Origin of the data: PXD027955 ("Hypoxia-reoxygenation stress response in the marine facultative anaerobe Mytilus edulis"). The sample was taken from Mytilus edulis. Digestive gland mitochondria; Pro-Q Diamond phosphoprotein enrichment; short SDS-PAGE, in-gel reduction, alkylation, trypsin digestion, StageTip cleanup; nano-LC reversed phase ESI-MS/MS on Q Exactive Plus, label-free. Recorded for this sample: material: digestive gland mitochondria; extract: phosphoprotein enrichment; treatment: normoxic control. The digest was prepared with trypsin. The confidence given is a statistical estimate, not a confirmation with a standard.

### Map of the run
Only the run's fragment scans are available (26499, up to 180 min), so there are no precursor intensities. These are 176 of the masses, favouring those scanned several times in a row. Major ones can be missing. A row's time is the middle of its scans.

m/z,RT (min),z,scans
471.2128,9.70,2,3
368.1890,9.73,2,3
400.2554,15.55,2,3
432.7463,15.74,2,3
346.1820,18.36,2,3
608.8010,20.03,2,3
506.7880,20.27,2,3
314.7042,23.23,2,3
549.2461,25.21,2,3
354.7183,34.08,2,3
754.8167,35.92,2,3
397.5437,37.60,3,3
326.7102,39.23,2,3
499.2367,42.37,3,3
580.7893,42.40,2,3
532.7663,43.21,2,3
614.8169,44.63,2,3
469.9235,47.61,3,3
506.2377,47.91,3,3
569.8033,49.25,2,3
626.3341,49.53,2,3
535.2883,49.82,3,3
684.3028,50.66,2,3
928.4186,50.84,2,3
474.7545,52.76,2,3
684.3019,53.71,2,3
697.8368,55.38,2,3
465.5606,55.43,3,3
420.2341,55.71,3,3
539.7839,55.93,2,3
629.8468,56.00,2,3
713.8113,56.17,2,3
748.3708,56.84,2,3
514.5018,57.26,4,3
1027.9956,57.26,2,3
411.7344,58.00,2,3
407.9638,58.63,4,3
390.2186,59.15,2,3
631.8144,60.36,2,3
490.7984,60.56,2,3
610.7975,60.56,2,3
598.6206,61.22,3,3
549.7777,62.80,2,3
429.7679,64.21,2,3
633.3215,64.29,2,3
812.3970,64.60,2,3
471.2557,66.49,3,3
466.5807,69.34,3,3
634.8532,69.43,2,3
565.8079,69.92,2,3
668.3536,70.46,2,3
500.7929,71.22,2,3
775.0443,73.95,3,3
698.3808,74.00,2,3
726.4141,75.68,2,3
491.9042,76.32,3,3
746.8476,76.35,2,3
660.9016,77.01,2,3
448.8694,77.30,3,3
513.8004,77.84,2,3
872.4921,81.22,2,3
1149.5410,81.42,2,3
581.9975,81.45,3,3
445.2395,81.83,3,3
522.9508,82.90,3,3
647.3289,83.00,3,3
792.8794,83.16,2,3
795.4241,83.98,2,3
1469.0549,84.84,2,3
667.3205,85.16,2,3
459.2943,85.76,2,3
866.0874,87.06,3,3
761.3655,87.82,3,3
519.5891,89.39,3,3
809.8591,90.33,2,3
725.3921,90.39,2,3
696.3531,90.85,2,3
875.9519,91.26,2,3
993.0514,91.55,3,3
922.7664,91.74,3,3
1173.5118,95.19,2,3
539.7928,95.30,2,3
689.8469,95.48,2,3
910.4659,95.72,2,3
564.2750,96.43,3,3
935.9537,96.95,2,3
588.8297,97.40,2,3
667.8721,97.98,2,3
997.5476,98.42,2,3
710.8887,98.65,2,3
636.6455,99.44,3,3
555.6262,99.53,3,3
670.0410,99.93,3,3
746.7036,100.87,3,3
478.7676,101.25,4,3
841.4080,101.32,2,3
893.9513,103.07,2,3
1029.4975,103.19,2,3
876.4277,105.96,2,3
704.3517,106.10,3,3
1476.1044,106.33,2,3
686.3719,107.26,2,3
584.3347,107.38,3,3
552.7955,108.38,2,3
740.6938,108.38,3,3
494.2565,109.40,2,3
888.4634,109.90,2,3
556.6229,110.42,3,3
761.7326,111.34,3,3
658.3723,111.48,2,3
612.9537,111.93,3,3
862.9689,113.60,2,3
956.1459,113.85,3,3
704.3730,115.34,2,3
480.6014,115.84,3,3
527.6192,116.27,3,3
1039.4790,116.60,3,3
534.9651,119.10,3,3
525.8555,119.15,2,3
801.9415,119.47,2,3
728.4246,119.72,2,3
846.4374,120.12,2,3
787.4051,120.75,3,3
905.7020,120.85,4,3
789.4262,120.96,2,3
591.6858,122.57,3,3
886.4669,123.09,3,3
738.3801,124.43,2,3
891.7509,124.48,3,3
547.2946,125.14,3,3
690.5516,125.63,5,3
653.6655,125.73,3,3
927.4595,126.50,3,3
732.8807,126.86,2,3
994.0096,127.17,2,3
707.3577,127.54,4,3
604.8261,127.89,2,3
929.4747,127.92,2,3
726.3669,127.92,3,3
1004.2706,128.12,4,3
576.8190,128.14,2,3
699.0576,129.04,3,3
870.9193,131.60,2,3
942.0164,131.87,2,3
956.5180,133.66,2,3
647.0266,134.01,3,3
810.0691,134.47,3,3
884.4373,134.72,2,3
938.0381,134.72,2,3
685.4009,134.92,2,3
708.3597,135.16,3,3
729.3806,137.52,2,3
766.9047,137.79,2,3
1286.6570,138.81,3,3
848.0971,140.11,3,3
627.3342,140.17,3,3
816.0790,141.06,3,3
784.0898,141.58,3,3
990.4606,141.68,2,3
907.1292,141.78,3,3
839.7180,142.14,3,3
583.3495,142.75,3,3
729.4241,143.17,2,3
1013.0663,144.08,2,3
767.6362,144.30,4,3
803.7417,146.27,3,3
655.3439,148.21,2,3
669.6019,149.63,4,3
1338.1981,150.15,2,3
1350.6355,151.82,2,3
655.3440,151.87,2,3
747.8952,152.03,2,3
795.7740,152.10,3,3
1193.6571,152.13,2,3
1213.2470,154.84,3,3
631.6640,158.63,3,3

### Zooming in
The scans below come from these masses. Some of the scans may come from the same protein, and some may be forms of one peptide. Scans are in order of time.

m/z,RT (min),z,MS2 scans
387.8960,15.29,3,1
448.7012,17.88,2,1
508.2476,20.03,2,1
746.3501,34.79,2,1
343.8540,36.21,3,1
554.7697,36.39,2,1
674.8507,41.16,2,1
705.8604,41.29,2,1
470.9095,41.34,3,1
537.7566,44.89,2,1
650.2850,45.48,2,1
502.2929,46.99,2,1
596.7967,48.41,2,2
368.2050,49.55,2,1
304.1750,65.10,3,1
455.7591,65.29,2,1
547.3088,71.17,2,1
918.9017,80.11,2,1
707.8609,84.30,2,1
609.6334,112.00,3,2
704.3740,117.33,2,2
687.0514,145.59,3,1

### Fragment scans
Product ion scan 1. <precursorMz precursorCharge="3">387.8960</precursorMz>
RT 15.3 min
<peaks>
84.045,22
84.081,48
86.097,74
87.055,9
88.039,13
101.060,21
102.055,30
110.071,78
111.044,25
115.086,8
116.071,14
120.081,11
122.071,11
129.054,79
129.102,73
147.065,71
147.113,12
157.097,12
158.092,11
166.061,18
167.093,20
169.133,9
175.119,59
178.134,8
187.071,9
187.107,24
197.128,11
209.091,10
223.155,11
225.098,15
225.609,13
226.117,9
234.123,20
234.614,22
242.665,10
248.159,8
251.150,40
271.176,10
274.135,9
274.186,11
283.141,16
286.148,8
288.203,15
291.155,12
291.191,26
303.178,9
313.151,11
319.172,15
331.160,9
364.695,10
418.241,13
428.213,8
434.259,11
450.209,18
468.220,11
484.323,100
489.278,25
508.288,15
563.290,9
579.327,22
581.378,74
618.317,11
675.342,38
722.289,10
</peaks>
Hits:
* LHSKDPPVIR | very strong, 99%
Protein: ACAD10 (MEDL_20494, A0A8S3RDD0)
Peaks accounted for: 84.081: Imm-K-17, 86.097: Imm-L/I, 88.039: Imm-D, 110.071: Imm-H, 158.092: y(1)-17, 175.119: y(1), 223.155: a(2), 242.665: y(4)^2, 251.150: b(2), 271.176: y(2)-17, 288.203: y(2), 291.155: b(5)^2, 291.191: y(5)^2, 313.151: SKD-18 internal, 331.160: SKD internal, 428.213: SKDP internal, 468.220: HSKD internal, 484.323: y(4), 563.290: b(5)-18, 581.378: y(5)

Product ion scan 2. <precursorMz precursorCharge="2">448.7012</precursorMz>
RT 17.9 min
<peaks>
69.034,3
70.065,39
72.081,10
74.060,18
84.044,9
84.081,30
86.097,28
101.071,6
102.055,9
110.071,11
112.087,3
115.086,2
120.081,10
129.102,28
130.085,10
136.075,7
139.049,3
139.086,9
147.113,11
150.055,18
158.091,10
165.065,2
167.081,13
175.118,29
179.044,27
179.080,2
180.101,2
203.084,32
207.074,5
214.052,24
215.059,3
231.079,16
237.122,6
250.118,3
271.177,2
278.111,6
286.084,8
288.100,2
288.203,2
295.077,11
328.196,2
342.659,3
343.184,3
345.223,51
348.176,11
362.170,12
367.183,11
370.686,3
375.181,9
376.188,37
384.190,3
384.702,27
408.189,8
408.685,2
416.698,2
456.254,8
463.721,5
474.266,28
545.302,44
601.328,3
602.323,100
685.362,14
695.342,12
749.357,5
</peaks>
Hits:
* M(ox)M(ox)GAEGLR | very strong, 99%
Protein: Glycine cleavage system P protein (MEDL_18607, A0A8S3R8L1)
Peaks accounted for: 84.044: Imm-E-18, 86.097: Imm-L/I, 102.055: Imm-E, 112.087: Imm-R-17, 158.091: y(1)-17, 175.118: y(1), 231.079: b(2)-64, 271.177: y(2)-17, 288.100: b(3)-64, 288.203: y(2), 295.077: b(2), 328.196: y(3)-17, 343.184: y(7)-64^2, 345.223: y(3), 375.181: y(7)^2, 416.698: p-64^2, 456.254: y(4)-18, 474.266: y(4), 545.302: y(5), 602.323: y(6), 685.362: y(7)-64, 749.357: y(7)

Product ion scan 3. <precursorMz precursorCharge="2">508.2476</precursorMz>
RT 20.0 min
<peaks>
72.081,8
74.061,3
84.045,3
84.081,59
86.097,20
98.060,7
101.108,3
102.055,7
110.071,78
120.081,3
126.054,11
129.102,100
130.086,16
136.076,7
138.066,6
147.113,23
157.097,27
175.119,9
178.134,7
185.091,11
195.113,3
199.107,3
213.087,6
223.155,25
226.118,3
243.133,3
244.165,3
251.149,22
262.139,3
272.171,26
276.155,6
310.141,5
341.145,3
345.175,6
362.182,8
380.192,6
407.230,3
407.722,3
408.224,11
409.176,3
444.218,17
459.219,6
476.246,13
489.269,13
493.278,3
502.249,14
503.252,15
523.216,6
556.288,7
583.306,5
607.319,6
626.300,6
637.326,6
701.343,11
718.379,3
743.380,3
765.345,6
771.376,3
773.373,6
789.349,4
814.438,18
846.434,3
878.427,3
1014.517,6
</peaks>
Hits:
* HLEINM(ox)DK | very strong, 99%
Protein: ACAD10 (MEDL_20494, A0A8S3RDD0)
Peaks accounted for: 84.045: Imm-E-18, 84.081: Imm-K-17, 86.097: Imm-L/I, 101.108: Imm-K, 102.055: Imm-E, 110.071: Imm-H, 129.102: y(1)-18, 130.086: y(1)-17, 147.113: y(1), 223.155: a(2), 251.149: b(2), 262.139: y(2), 310.141: y(5)-17^2, 345.175: y(3)-64, 362.182: b(3)-18, 380.192: b(3), 409.176: y(3), 459.219: y(4)-64, 476.246: p-64^2, 493.278: b(4), 523.216: y(4), 607.319: b(5), 701.343: y(6)-64, 765.345: y(6), 878.427: y(7)

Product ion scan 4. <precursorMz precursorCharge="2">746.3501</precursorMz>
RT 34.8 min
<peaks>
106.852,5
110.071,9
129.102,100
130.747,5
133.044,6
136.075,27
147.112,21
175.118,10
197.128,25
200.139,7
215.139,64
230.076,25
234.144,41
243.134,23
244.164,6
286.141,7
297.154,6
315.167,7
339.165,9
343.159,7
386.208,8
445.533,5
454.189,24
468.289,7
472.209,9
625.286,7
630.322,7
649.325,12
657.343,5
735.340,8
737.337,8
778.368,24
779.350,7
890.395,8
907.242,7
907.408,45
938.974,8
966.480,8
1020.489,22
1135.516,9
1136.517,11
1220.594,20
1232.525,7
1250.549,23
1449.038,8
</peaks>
Hits:
* EINDIEEGRSDSK | very strong, 99%
Protein: Glycine cleavage system P protein (MEDL_18607, A0A8S3R8L1)
Peaks accounted for: 129.102: y(1)-18, 147.112: y(1), 215.139: a(2), 230.076: ND internal, 234.144: y(2), 243.134: b(2), 339.165: b(3)-18, 343.159: IND internal, 454.189: b(4)-18, 472.209: b(4), 625.286: y(11)^2, 649.325: y(6), 737.337: p-18^2, 778.368: y(7), 907.408: y(8), 1020.489: y(9), 1135.516: y(10), 1136.517: y(10)+i, 1232.525: y(11)-17

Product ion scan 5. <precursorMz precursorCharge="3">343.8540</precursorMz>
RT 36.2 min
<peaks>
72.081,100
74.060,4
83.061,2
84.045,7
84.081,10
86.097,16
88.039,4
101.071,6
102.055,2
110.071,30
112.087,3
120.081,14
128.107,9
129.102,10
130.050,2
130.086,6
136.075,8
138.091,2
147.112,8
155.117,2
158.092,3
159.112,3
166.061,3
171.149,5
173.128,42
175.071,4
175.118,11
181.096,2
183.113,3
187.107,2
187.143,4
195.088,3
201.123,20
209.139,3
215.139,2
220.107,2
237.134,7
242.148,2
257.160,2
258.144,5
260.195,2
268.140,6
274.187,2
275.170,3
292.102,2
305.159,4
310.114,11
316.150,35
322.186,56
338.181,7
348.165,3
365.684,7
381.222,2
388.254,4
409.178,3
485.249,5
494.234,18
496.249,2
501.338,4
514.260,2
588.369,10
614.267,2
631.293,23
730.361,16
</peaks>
Hits:
* VTVVHGDFR | very strong, 99%
Protein: ACAD10 (MEDL_20494, A0A8S3RDD0)
Peaks accounted for: 72.081: Imm-V, 74.060: Imm-T, 88.039: Imm-D, 110.071: Imm-H, 112.087: Imm-R-17, 120.081: Imm-F, 158.092: y(1)-17, 173.128: a(2), 175.118: y(1), 183.113: b(2)-18, 195.088: HG internal, 201.123: b(2), 209.139: VH-28 internal, 237.134: VH internal, 305.159: y(2)-17, 310.114: HGD internal, 316.150: y(5)^2, 322.186: y(2), 338.181: p-17^3, 365.684: y(6)^2, 409.178: VHGD internal, 494.234: y(4), 614.267: y(5)-17, 631.293: y(5), 730.361: y(6)

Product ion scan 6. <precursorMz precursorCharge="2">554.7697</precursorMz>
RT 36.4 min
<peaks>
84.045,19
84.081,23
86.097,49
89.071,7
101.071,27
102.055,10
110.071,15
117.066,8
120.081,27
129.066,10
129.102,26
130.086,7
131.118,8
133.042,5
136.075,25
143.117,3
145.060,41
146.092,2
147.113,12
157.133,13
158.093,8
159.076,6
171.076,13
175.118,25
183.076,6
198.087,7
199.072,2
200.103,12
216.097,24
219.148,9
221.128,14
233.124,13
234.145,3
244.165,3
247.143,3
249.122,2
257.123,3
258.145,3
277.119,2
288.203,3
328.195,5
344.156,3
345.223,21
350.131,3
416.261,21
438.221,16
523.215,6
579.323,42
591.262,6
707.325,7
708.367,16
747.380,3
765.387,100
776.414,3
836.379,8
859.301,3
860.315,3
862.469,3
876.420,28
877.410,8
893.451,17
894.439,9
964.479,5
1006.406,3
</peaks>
Hits:
* SGAQGEYAGLR | very strong, 99%
Protein: Glycine cleavage system P protein (MEDL_18607, A0A8S3R8L1)
Peaks accounted for: 84.045: Imm-E-18, 86.097: Imm-L/I, 101.071: Imm-Q, 102.055: Imm-E, 117.066: a(2), 129.066: GA internal, 136.075: Imm-Y, 145.060: b(2), 158.093: y(1)-17, 175.118: y(1), 198.087: b(3)-18, 200.103: AQ internal, 216.097: b(3), 257.123: GAQ internal, 288.203: y(2), 328.195: y(3)-17, 344.156: b(4), 345.223: y(3), 350.131: GEY internal, 416.261: y(4), 438.221: y(8)-18^2, 579.323: y(5), 708.367: y(6), 747.380: y(7)-18, 765.387: y(7), 876.420: y(8)-17, 893.451: y(8), 964.479: y(9)

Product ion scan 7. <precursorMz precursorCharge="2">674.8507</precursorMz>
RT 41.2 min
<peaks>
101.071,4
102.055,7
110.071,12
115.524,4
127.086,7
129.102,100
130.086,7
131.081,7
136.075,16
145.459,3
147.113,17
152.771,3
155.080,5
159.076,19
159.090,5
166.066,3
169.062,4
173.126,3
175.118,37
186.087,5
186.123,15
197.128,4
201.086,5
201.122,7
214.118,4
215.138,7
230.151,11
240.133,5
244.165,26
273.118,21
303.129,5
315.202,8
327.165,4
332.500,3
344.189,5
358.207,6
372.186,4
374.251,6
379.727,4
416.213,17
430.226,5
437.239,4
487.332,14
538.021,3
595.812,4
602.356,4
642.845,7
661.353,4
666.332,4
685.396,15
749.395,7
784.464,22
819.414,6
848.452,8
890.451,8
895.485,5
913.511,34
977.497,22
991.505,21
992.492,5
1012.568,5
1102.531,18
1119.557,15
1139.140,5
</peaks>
Hits:
* SANVEVM(ox)DIAKR | very strong, 99%
Protein: Glycine cleavage system P protein (MEDL_18607, A0A8S3R8L1)
Peaks accounted for: 102.055: Imm-E, 131.081: a(2), 159.076: b(2), 175.118: y(1), 273.118: b(3), 344.189: a(4), 372.186: b(4), 374.251: y(3), 487.332: y(4), 595.812: y(10)^2, 602.356: y(5), 642.845: p-64^2, 666.332: p-17^2, 685.396: y(6)-64, 749.395: y(6), 784.464: y(7)-64, 848.452: y(7), 913.511: y(8)-64, 977.497: y(8), 1012.568: y(9)-64

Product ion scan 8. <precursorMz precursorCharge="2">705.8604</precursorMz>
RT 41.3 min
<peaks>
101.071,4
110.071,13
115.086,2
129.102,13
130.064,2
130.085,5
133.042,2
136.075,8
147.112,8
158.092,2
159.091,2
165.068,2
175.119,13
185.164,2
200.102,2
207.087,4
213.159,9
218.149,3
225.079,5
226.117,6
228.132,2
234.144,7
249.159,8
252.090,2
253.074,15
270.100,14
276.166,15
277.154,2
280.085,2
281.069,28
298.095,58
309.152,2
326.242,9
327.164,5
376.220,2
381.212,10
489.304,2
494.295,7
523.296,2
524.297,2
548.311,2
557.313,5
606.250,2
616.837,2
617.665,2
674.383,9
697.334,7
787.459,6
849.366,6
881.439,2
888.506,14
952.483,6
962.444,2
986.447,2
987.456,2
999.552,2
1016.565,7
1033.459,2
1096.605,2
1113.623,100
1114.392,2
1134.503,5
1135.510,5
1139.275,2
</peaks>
Hits:
* C(cam)HPQTIGVIETR | very strong, 99%
Protein: Glycine cleavage system P protein (MEDL_18607, A0A8S3R8L1)
Peaks accounted for: 101.071: Imm-Q, 110.071: Imm-H, 133.042: a(1), 158.092: y(1)-17, 175.119: y(1), 185.164: VI-28 internal, 213.159: VI internal, 226.117: PQ internal, 270.100: a(2), 276.166: y(2), 280.085: b(2)-18, 298.095: b(2), 309.152: PQT-18 internal, 327.164: PQT internal, 548.311: y(10)-18^2, 557.313: y(10)^2, 606.250: b(5)-18, 616.837: y(11)-18^2, 674.383: y(6), 697.334: p-17^2, 787.459: y(7), 888.506: y(8), 999.552: y(9)-17, 1016.565: y(9), 1096.605: y(10)-17, 1113.623: y(10)

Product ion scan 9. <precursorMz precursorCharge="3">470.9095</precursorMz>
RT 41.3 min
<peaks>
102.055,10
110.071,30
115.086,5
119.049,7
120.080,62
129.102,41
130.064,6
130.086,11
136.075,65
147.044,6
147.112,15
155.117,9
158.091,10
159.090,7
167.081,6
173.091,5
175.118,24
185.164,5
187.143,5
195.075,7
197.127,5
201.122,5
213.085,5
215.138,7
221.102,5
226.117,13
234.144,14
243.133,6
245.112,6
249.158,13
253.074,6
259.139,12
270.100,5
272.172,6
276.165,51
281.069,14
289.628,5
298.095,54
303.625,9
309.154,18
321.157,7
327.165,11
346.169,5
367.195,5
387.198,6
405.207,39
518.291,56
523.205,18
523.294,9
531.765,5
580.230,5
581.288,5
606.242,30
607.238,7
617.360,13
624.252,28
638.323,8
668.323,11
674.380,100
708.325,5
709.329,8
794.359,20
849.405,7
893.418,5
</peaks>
Same neutral mass as scan 8, in a different charge state and at about the same time. Shared peaks include that scan's b(2), y(1), y(2) and y(6).
Hits:
* C(cam)HPQTIGVIETR | very strong, 99%
Protein: Glycine cleavage system P protein (MEDL_18607, A0A8S3R8L1)
Peaks accounted for: 102.055: Imm-E, 110.071: Imm-H, 158.091: y(1)-17, 175.118: y(1), 187.143: TI-28 internal, 197.127: TI-18 internal, 215.138: TI internal, 226.117: PQ internal, 243.133: IE internal, 259.139: y(2)-17, 270.100: a(2), 276.165: y(2), 298.095: b(2), 303.625: b(5)-18^2, 309.154: PQT-18 internal, 327.165: PQT internal, 387.198: y(3)-18, 405.207: y(3), 518.291: y(4), 523.205: b(4), 606.242: b(5)-18, 617.360: y(5), 624.252: b(5), 674.380: y(6), 794.359: b(7), 893.418: b(8)

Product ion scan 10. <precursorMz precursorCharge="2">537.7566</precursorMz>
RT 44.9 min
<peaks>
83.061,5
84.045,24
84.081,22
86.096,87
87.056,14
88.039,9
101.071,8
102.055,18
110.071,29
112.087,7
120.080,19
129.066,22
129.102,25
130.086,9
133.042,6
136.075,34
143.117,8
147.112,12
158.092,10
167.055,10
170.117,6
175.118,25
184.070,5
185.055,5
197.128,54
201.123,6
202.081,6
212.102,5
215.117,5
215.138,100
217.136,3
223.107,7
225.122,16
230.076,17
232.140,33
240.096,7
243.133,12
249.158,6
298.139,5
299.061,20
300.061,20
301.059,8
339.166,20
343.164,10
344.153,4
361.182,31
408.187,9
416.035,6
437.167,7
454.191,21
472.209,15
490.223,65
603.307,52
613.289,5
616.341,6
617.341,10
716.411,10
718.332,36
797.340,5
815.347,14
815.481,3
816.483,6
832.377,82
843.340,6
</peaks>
Against scan 4, this peptide measures about 417.19 Da lighter. Recurring here: that scan's b(2). Shifted by that mass: scan 4's y(6) to 232.140 (y(2) here), y(7) to 361.182 (y(3) here), y(8) to 490.223 (y(4) here), y(9) to 603.307 (y(5) here), y(10) to 718.332 (y(6) here).
Hits:
* EINDIEEGR | very strong, 99%
Protein: Glycine cleavage system P protein (MEDL_18607, A0A8S3R8L1)
Peaks accounted for: 84.045: Imm-E-18, 86.096: Imm-L/I, 87.056: Imm-N, 88.039: Imm-D, 102.055: a(1), 112.087: Imm-R-17, 158.092: y(1)-17, 175.118: y(1), 202.081: ND-28 internal, 215.138: a(2), 225.122: b(2)-18, 230.076: ND internal, 232.140: y(2), 243.133: b(2), 339.166: b(3)-18, 344.153: y(3)-17, 361.182: y(3), 454.191: b(4)-18, 490.223: y(4), 603.307: y(5), 718.332: y(6), 815.347: y(7)-17, 832.377: y(7)

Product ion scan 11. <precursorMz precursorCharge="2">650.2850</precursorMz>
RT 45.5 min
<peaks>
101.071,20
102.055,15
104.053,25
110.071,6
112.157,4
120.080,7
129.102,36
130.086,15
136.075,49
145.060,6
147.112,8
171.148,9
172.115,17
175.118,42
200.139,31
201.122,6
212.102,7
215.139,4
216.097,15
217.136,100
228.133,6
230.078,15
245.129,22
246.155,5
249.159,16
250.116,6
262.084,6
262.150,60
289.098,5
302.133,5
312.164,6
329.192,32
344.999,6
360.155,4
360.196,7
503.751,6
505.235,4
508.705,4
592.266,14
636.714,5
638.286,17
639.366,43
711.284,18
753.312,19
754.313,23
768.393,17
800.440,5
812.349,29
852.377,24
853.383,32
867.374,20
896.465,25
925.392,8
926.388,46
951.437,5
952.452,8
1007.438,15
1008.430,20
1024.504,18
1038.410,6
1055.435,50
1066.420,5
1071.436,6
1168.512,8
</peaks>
Hits:
* MLEYNGSQDSR | very strong, 98%
Protein: SLC25A33_36 (MEDL_47110, A0A8S3TXB3)
Peaks accounted for: 101.071: Imm-Q, 102.055: Imm-E, 104.053: Imm-M, 136.075: Imm-Y, 175.118: y(1), 217.136: a(2), 245.129: b(2), 262.150: y(2), 505.235: y(4), 592.266: y(5), 926.388: y(8), 1038.410: b(9), 1055.435: y(9), 1168.512: y(10)

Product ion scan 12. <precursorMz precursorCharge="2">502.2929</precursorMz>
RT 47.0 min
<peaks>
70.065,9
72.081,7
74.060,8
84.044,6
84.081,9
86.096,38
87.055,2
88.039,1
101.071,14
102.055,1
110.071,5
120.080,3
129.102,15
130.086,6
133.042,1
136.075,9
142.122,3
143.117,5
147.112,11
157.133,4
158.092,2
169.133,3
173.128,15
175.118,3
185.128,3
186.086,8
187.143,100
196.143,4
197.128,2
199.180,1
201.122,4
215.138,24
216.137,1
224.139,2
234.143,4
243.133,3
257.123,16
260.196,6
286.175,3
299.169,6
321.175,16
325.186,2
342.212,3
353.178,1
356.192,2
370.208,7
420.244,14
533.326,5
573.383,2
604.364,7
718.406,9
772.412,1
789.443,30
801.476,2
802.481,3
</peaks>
Hits:
* TLANAIVSSK | very strong, 99%
Protein: K07071 (MEDL_22467, A0A8S3RI05)
Peaks accounted for: 72.081: Imm-V, 74.060: a(1), 84.081: Imm-K-17, 86.096: Imm-L/I, 87.055: Imm-N, 129.102: y(1)-18, 130.086: y(1)-17, 147.112: y(1), 157.133: LA-28 internal, 158.092: AN-28 internal, 185.128: LA internal, 186.086: AN internal, 187.143: a(2), 197.128: b(2)-18, 215.138: b(2), 234.143: y(2), 257.123: ANA internal, 286.175: b(3), 299.169: LAN internal, 321.175: y(3), 370.208: LANA internal, 420.244: y(4), 533.326: y(5), 604.364: y(6), 718.406: y(7), 772.412: y(8)-17, 789.443: y(8)

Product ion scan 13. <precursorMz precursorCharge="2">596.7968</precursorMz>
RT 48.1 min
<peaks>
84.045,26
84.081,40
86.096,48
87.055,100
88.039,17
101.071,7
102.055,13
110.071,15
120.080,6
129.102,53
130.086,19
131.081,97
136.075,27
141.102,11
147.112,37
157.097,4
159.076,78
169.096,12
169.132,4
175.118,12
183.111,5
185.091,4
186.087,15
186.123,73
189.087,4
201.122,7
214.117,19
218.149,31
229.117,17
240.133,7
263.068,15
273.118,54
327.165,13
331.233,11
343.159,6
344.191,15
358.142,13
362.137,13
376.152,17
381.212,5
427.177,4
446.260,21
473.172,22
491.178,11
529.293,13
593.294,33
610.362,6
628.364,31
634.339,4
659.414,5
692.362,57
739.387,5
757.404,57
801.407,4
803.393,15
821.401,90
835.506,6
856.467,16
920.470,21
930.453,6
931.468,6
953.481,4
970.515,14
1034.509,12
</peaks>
Compared with scan 7, this peptide measures about 156.11 Da lighter. The peaks in common include that scan's b(2) and b(3). Shifted by that mass: scan 7's y(3) to 218.149 (y(2) here), y(4) to 331.233 (y(3) here), y(6) to 593.294 (y(5) here), y(8) to 821.401 (y(7) here).
Hits:
* SANVEVM(ox)DIAK | very strong, 99%
Protein: Glycine cleavage system P protein (MEDL_18607, A0A8S3R8L1)
Peaks accounted for: 84.045: Imm-E-18, 84.081: Imm-K-17, 86.096: Imm-L/I, 87.055: Imm-N, 88.039: Imm-D, 102.055: Imm-E, 129.102: y(1)-18, 130.086: y(1)-17, 131.081: a(2), 147.112: y(1), 159.076: b(2), 186.087: AN internal, 186.123: NV-28 internal, 201.122: y(2)-17, 214.117: NV internal, 218.149: y(2), 229.117: VE internal, 263.068: M(ox)D internal, 273.118: b(3), 331.233: y(3), 343.159: NVE internal, 358.142: EVM(ox)-18 internal, 362.137: VM(ox)D internal, 376.152: EVM(ox) internal, 446.260: y(4), 491.178: EVM(ox)D internal, 529.293: y(5)-64, 593.294: y(5), 628.364: y(6)-64, 692.362: y(6), 757.404: y(7)-64, 803.393: y(7)-18, 821.401: y(7), 920.470: y(8), 970.515: y(9)-64, 1034.509: y(9)

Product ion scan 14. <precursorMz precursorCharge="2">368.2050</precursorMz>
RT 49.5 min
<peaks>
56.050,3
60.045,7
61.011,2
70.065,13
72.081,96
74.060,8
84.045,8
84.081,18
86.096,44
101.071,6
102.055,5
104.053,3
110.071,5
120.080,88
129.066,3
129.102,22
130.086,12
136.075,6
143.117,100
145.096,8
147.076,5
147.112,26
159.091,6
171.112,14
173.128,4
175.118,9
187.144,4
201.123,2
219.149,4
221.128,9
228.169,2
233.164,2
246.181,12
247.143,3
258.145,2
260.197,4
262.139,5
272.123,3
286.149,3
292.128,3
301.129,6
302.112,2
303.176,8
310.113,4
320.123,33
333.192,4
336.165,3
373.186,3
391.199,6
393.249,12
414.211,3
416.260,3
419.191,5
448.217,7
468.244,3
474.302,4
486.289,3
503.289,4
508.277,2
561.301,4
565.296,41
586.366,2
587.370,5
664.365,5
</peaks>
Hits:
* AVGDFVK | very strong, 99%
Protein: Dihydrolipoyllysine-residue succinyltransferase component of 2-oxoglutarate dehydrogenase complex, mitochondrial (MEDL_41700, A0A8S3TBG8)
Peaks accounted for: 72.081: Imm-V, 84.081: Imm-K-17, 120.080: Imm-F, 129.102: y(1)-18, 130.086: y(1)-17, 143.117: a(2), 147.112: y(1), 171.112: b(2), 219.149: FV-28 internal, 228.169: y(2)-18, 246.181: y(2), 247.143: FV internal, 272.123: VGD internal, 320.123: GDF internal, 393.249: y(3), 419.191: VGDF internal, 508.277: y(4), 565.296: y(5), 664.365: y(6)

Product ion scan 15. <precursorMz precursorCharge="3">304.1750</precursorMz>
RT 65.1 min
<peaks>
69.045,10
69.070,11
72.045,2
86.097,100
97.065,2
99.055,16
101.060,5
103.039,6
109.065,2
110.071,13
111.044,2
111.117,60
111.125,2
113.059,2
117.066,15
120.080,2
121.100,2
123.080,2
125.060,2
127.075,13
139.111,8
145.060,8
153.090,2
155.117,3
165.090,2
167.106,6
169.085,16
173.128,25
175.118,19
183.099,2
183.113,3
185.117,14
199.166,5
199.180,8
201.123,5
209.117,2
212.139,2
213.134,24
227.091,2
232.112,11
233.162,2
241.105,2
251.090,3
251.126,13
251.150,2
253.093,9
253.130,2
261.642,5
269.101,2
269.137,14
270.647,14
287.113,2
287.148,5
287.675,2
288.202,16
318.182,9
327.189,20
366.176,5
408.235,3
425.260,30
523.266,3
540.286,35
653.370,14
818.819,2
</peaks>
Hits:
* KEIDHLR | very strong, 98%
Protein: ODAD1 central coiled coil region domain-containing protein (MEDL_38199, A0A8S3SUI8)
Peaks accounted for: 86.097: Imm-L/I, 110.071: Imm-H, 175.118: y(1), 213.134: y(3)^2, 251.150: HL internal, 253.093: DH internal, 261.642: y(4)-18^2, 270.647: y(4)^2, 288.202: y(2), 318.182: y(5)-18^2, 327.189: y(5)^2, 366.176: IDH internal, 408.235: y(3)-17, 425.260: y(3), 523.266: y(4)-17, 540.286: y(4), 653.370: y(5)

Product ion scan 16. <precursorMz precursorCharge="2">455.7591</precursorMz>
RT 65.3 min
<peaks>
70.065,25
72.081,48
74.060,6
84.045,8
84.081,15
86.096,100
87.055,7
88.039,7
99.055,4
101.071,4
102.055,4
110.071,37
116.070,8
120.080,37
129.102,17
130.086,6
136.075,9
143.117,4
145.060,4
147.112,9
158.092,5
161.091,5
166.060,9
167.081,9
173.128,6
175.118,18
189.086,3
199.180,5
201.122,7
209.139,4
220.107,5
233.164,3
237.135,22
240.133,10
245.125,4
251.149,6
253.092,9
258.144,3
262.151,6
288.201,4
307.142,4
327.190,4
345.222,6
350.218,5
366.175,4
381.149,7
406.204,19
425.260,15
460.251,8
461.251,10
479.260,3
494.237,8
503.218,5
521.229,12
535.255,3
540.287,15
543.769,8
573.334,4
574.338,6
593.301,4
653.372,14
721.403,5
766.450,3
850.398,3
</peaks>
Same neutral mass as scan 15, in a different charge state and at about the same time. Shared peaks include scan 15's y(1), y(2), y(3), y(4), y(5) and y(5)^2.
Hits:
* KEIDHLR | strong, 95%
Protein: ODAD1 central coiled coil region domain-containing protein (MEDL_38199, A0A8S3SUI8)
Peaks accounted for: 84.045: Imm-E-18, 84.081: Imm-K-17, 86.096: Imm-L/I, 88.039: Imm-D, 102.055: Imm-E, 110.071: Imm-H, 158.092: y(1)-17, 175.118: y(1), 240.133: b(2)-18, 258.144: b(2), 288.201: y(2), 327.190: y(5)^2, 366.175: IDH internal, 425.260: y(3), 479.260: IDHL internal, 540.287: y(4), 653.372: y(5)

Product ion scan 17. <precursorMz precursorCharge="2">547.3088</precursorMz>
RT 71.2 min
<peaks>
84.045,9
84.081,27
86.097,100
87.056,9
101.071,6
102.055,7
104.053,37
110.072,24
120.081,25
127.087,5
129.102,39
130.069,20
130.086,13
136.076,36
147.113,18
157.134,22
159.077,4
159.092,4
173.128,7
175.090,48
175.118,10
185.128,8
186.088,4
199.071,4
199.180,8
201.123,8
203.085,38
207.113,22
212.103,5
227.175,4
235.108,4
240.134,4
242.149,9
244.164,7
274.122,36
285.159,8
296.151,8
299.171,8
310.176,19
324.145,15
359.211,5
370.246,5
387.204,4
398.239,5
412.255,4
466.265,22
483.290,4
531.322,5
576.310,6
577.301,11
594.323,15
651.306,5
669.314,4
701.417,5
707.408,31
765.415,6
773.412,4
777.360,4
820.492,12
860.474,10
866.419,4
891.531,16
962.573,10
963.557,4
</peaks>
Hits:
* MAAIIQGVYK | very strong, 99%
Protein: ACAD10 (MEDL_20494, A0A8S3RDD0)
Peaks accounted for: 84.045: Imm-Q-17, 84.081: Imm-K-17, 86.097: Imm-L/I, 101.071: Imm-Q, 104.053: Imm-M, 129.102: y(1)-18, 130.086: y(1)-17, 136.076: Imm-Y, 147.113: y(1), 157.134: AI-28 internal, 175.090: a(2), 185.128: AI internal, 186.088: QG internal, 199.180: II-28 internal, 203.085: b(2), 227.175: II internal, 242.149: IQ internal, 274.122: b(3), 299.171: IQG internal, 310.176: y(2), 359.211: a(4), 387.204: b(4), 398.239: IQGV internal, 412.255: IIQG internal, 466.265: y(4), 577.301: y(5)-17, 594.323: y(5), 707.408: y(6), 820.492: y(7), 891.531: y(8), 962.573: y(9)

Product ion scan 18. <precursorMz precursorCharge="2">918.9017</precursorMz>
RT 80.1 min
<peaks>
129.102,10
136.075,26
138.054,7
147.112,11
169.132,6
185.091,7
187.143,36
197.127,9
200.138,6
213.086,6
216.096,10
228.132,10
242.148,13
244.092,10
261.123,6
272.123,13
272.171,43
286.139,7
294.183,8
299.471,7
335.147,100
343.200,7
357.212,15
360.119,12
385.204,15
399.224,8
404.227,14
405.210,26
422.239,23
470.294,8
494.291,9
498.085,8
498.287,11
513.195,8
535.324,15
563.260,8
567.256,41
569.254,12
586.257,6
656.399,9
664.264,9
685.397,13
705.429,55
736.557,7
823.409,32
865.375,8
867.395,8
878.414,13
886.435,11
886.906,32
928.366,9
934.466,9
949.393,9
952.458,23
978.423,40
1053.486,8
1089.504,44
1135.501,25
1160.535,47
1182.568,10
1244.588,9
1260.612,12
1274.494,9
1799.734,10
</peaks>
Hits:
* NEEGM(ox)VAHEFILDC(cam)R via the M+1 peak | strong, 90%
* N(deam)EEGM(ox)VAHEFILDC(cam)R | very weak, 5%
Protein: Glycine cleavage system P protein (MEDL_18607, A0A8S3R8L1)
Peaks accounted for (best match): 216.096: a(2), 244.092: b(2), 335.147: y(2), 563.260: y(4), 823.409: y(6), 949.393: b(9)-64, 952.458: y(7), 1089.504: y(8), 1160.535: y(9)

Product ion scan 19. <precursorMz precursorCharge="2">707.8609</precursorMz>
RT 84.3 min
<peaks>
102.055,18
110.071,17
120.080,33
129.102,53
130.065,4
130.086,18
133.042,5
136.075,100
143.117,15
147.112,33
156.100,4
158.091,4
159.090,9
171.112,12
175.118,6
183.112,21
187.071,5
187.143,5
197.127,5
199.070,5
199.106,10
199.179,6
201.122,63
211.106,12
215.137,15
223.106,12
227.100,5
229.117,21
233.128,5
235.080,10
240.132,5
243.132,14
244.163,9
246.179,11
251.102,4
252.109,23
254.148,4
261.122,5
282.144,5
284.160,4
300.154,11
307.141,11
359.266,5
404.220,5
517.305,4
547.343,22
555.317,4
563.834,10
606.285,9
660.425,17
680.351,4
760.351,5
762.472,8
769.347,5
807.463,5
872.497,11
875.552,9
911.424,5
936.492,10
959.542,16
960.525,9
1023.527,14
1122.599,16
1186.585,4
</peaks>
Hits:
* EVYSEM(ox)ISTLVK | very strong, 99%
Protein: ACAD10 (MEDL_20494, A0A8S3RDD0)
Peaks accounted for: 102.055: a(1), 129.102: y(1)-18, 130.086: y(1)-17, 136.075: Imm-Y, 147.112: y(1), 187.143: TL-28 internal, 197.127: TL-18 internal, 201.122: a(2), 211.106: b(2)-18, 215.137: TL internal, 223.106: YS-28 internal, 229.117: b(2), 246.179: y(2), 251.102: YS internal, 359.266: y(3), 547.343: y(5), 660.425: y(6), 807.463: y(7), 872.497: y(8)-64, 936.492: y(8), 1023.527: y(9), 1122.599: y(10)-64, 1186.585: y(10)

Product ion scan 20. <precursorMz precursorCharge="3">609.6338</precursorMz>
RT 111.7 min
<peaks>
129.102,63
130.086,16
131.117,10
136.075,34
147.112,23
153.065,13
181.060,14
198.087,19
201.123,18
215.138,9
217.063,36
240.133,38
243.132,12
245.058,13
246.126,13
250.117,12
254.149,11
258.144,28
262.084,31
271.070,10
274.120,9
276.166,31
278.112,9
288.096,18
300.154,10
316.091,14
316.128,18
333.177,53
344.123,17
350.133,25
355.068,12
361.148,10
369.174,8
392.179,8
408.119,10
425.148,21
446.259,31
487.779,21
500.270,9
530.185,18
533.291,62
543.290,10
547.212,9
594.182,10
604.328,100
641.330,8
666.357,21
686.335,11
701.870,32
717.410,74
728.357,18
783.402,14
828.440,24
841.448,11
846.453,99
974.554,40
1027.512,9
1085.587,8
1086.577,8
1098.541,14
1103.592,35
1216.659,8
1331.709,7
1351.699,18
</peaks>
Hits:
* M(ox)NYADIEKEIASLGEK | very strong, 99%
Protein: Dihydrolipoyllysine-residue succinyltransferase component of 2-oxoglutarate dehydrogenase complex, mitochondrial (MEDL_41700, A0A8S3TBG8)
Peaks accounted for: 129.102: y(1)-18, 130.086: y(1)-17, 136.075: Imm-Y, 147.112: y(1), 198.087: b(2)-64, 201.123: SL internal, 215.138: IE-28 internal, 243.132: IE internal, 245.058: b(2)-17, 250.117: NY-28 internal, 258.144: y(2)-18, 262.084: b(2), 278.112: NY internal, 300.154: ADI internal, 333.177: y(3), 350.133: YAD internal, 361.148: b(3)-64, 408.119: b(3)-17, 425.148: b(3), 446.259: y(4), 487.779: y(9)^2, 500.270: IEKE internal, 533.291: y(5), 543.290: y(10)-18^2, 547.212: b(5)-64, 594.182: b(5)-17, 604.328: y(6), 666.357: y(12)^2, 701.870: y(13)^2, 717.410: y(7), 783.402: y(14)^2, 828.440: y(8)-18, 846.453: y(8), 974.554: y(9), 1085.587: y(10)-18, 1103.592: y(10), 1331.709: y(12)

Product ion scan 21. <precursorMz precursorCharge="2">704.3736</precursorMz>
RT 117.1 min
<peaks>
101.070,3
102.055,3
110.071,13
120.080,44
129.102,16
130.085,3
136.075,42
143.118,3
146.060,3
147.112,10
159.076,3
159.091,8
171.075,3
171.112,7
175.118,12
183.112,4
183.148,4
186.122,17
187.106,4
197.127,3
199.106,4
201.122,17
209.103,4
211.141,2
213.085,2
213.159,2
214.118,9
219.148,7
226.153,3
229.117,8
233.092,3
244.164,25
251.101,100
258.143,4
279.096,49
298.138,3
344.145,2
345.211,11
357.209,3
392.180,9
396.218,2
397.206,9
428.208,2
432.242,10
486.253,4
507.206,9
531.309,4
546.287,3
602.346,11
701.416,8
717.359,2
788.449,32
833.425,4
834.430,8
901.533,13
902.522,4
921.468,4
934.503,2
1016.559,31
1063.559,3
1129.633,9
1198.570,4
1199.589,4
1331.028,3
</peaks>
Hits:
* DYIDISVAVSTPK | very strong, 99%
Protein: Dihydrolipoyllysine-residue succinyltransferase component of 2-oxoglutarate dehydrogenase complex, mitochondrial (MEDL_41700, A0A8S3TBG8)
Peaks accounted for: 129.102: y(1)-18, 130.085: y(1)-17, 136.075: Imm-Y, 143.118: VA-28 internal, 147.112: y(1), 171.112: VA internal, 183.112: IS-18 internal, 187.106: SV internal, 199.106: TP internal, 201.122: IS internal, 226.153: y(2)-18, 229.117: ID internal, 244.164: y(2), 251.101: a(2), 258.143: SVA internal, 279.096: b(2), 345.211: y(3), 357.209: SVAV internal, 392.180: b(3), 432.242: y(4), 507.206: b(4), 531.309: y(5), 602.346: y(6), 701.416: y(7), 788.449: y(8), 901.533: y(9), 1016.559: y(10), 1129.633: y(11)

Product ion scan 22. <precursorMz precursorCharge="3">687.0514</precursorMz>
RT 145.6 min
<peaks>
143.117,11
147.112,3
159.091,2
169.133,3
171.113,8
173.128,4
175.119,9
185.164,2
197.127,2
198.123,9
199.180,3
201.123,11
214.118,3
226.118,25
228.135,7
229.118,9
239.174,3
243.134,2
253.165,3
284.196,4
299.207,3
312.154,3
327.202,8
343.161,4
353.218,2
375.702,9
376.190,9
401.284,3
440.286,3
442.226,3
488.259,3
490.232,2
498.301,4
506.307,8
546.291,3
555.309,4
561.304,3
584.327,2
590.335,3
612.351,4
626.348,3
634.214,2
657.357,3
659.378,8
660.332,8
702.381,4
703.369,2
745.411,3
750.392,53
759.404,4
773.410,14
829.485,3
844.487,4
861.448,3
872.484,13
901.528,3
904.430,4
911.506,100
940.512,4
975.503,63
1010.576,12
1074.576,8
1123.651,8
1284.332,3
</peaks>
Hits:
* AVIFDLGGVIVPQPM(ox)IAFR | very strong, 99%
Protein: ACAD10 (MEDL_20494, A0A8S3RDD0)
Peaks accounted for: 143.117: a(2), 171.113: b(2), 175.119: y(1), 214.118: GGV internal, 228.135: LGG internal, 284.196: b(3), 327.202: LGGV internal, 343.161: DLGG internal, 375.702: y(6)^2, 488.259: y(8)^2, 506.307: y(4), 546.291: b(5), 659.378: b(6), 750.392: y(6), 773.410: b(8), 844.487: a(9), 872.484: b(9), 911.506: y(8)-64, 975.503: y(8), 1010.576: y(9)-64, 1074.576: y(9)

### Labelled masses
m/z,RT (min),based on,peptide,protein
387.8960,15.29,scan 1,LHSKDPPVIR,ACAD10 (A0A8S3RDD0)
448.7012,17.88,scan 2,M(ox)M(ox)GAEGLR,Glycine cleavage system P protein (A0A8S3R8L1)
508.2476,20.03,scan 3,HLEINM(ox)DK,ACAD10 (A0A8S3RDD0)
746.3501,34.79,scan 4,EINDIEEGRSDSK,Glycine cleavage system P protein (A0A8S3R8L1)
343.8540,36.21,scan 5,VTVVHGDFR,ACAD10 (A0A8S3RDD0)
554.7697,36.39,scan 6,SGAQGEYAGLR,Glycine cleavage system P protein (A0A8S3R8L1)
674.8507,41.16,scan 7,SANVEVM(ox)DIAKR,Glycine cleavage system P protein (A0A8S3R8L1)
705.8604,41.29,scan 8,C(cam)HPQTIGVIETR,Glycine cleavage system P protein (A0A8S3R8L1)
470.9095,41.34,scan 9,C(cam)HPQTIGVIETR,Glycine cleavage system P protein (A0A8S3R8L1)
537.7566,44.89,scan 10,EINDIEEGR,Glycine cleavage system P protein (A0A8S3R8L1)
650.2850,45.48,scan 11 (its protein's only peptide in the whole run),MLEYNGSQDSR,SLC25A33_36 (A0A8S3TXB3) (rests on one peptide)
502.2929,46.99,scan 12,TLANAIVSSK,K07071 (A0A8S3RI05)
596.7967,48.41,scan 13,SANVEVM(ox)DIAK,Glycine cleavage system P protein (A0A8S3R8L1)
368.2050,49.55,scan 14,AVGDFVK,"Dihydrolipoyllysine-residue succinyltransferase component of 2-oxoglutarate dehydrogenase complex, mitochondrial (A0A8S3TBG8)"
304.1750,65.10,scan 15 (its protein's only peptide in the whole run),KEIDHLR,ODAD1 central coiled coil region domain-containing protein (A0A8S3SUI8) (rests on one peptide)
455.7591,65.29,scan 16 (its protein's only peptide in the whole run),KEIDHLR,ODAD1 central coiled coil region domain-containing protein (A0A8S3SUI8) (rests on one peptide)
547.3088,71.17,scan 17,MAAIIQGVYK,ACAD10 (A0A8S3RDD0)
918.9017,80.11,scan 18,NEEGM(ox)VAHEFILDC(cam)R via the M+1 peak,Glycine cleavage system P protein (A0A8S3R8L1)
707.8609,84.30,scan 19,EVYSEM(ox)ISTLVK,ACAD10 (A0A8S3RDD0)
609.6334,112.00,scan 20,M(ox)NYADIEKEIASLGEK,"Dihydrolipoyllysine-residue succinyltransferase component of 2-oxoglutarate dehydrogenase complex, mitochondrial (A0A8S3TBG8)"
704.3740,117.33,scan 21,DYIDISVAVSTPK,"Dihydrolipoyllysine-residue succinyltransferase component of 2-oxoglutarate dehydrogenase complex, mitochondrial (A0A8S3TBG8)"
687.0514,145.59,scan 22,AVIFDLGGVIVPQPM(ox)IAFR,ACAD10 (A0A8S3RDD0)

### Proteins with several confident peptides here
- Scans 1, 3, 5, 17, 19 and 22: 6 peptides of ACAD10 (MEDL_20494, A0A8S3RDD0). These scans cover residues 40-58, 194-201, 212-221, 318-329, 389-397 and 490-499 of its 555 residues.
- Scans 2, 4, 6, 7, 8, 9, 10, 13 and 18: 8 peptides of Glycine cleavage system P protein (MEDL_18607, A0A8S3R8L1). These scans cover residues 207-218, 600-610, 805-812, 839-853, 858-869 and 878-890 of its 973 residues.
- Scans 14, 20 and 21: 3 peptides of Dihydrolipoyllysine-residue succinyltransferase component of 2-oxoglutarate dehydrogenase complex, mitochondrial (MEDL_41700, A0A8S3TBG8). These scans cover residues 105-111, 328-340 and 353-368 of its 468 residues.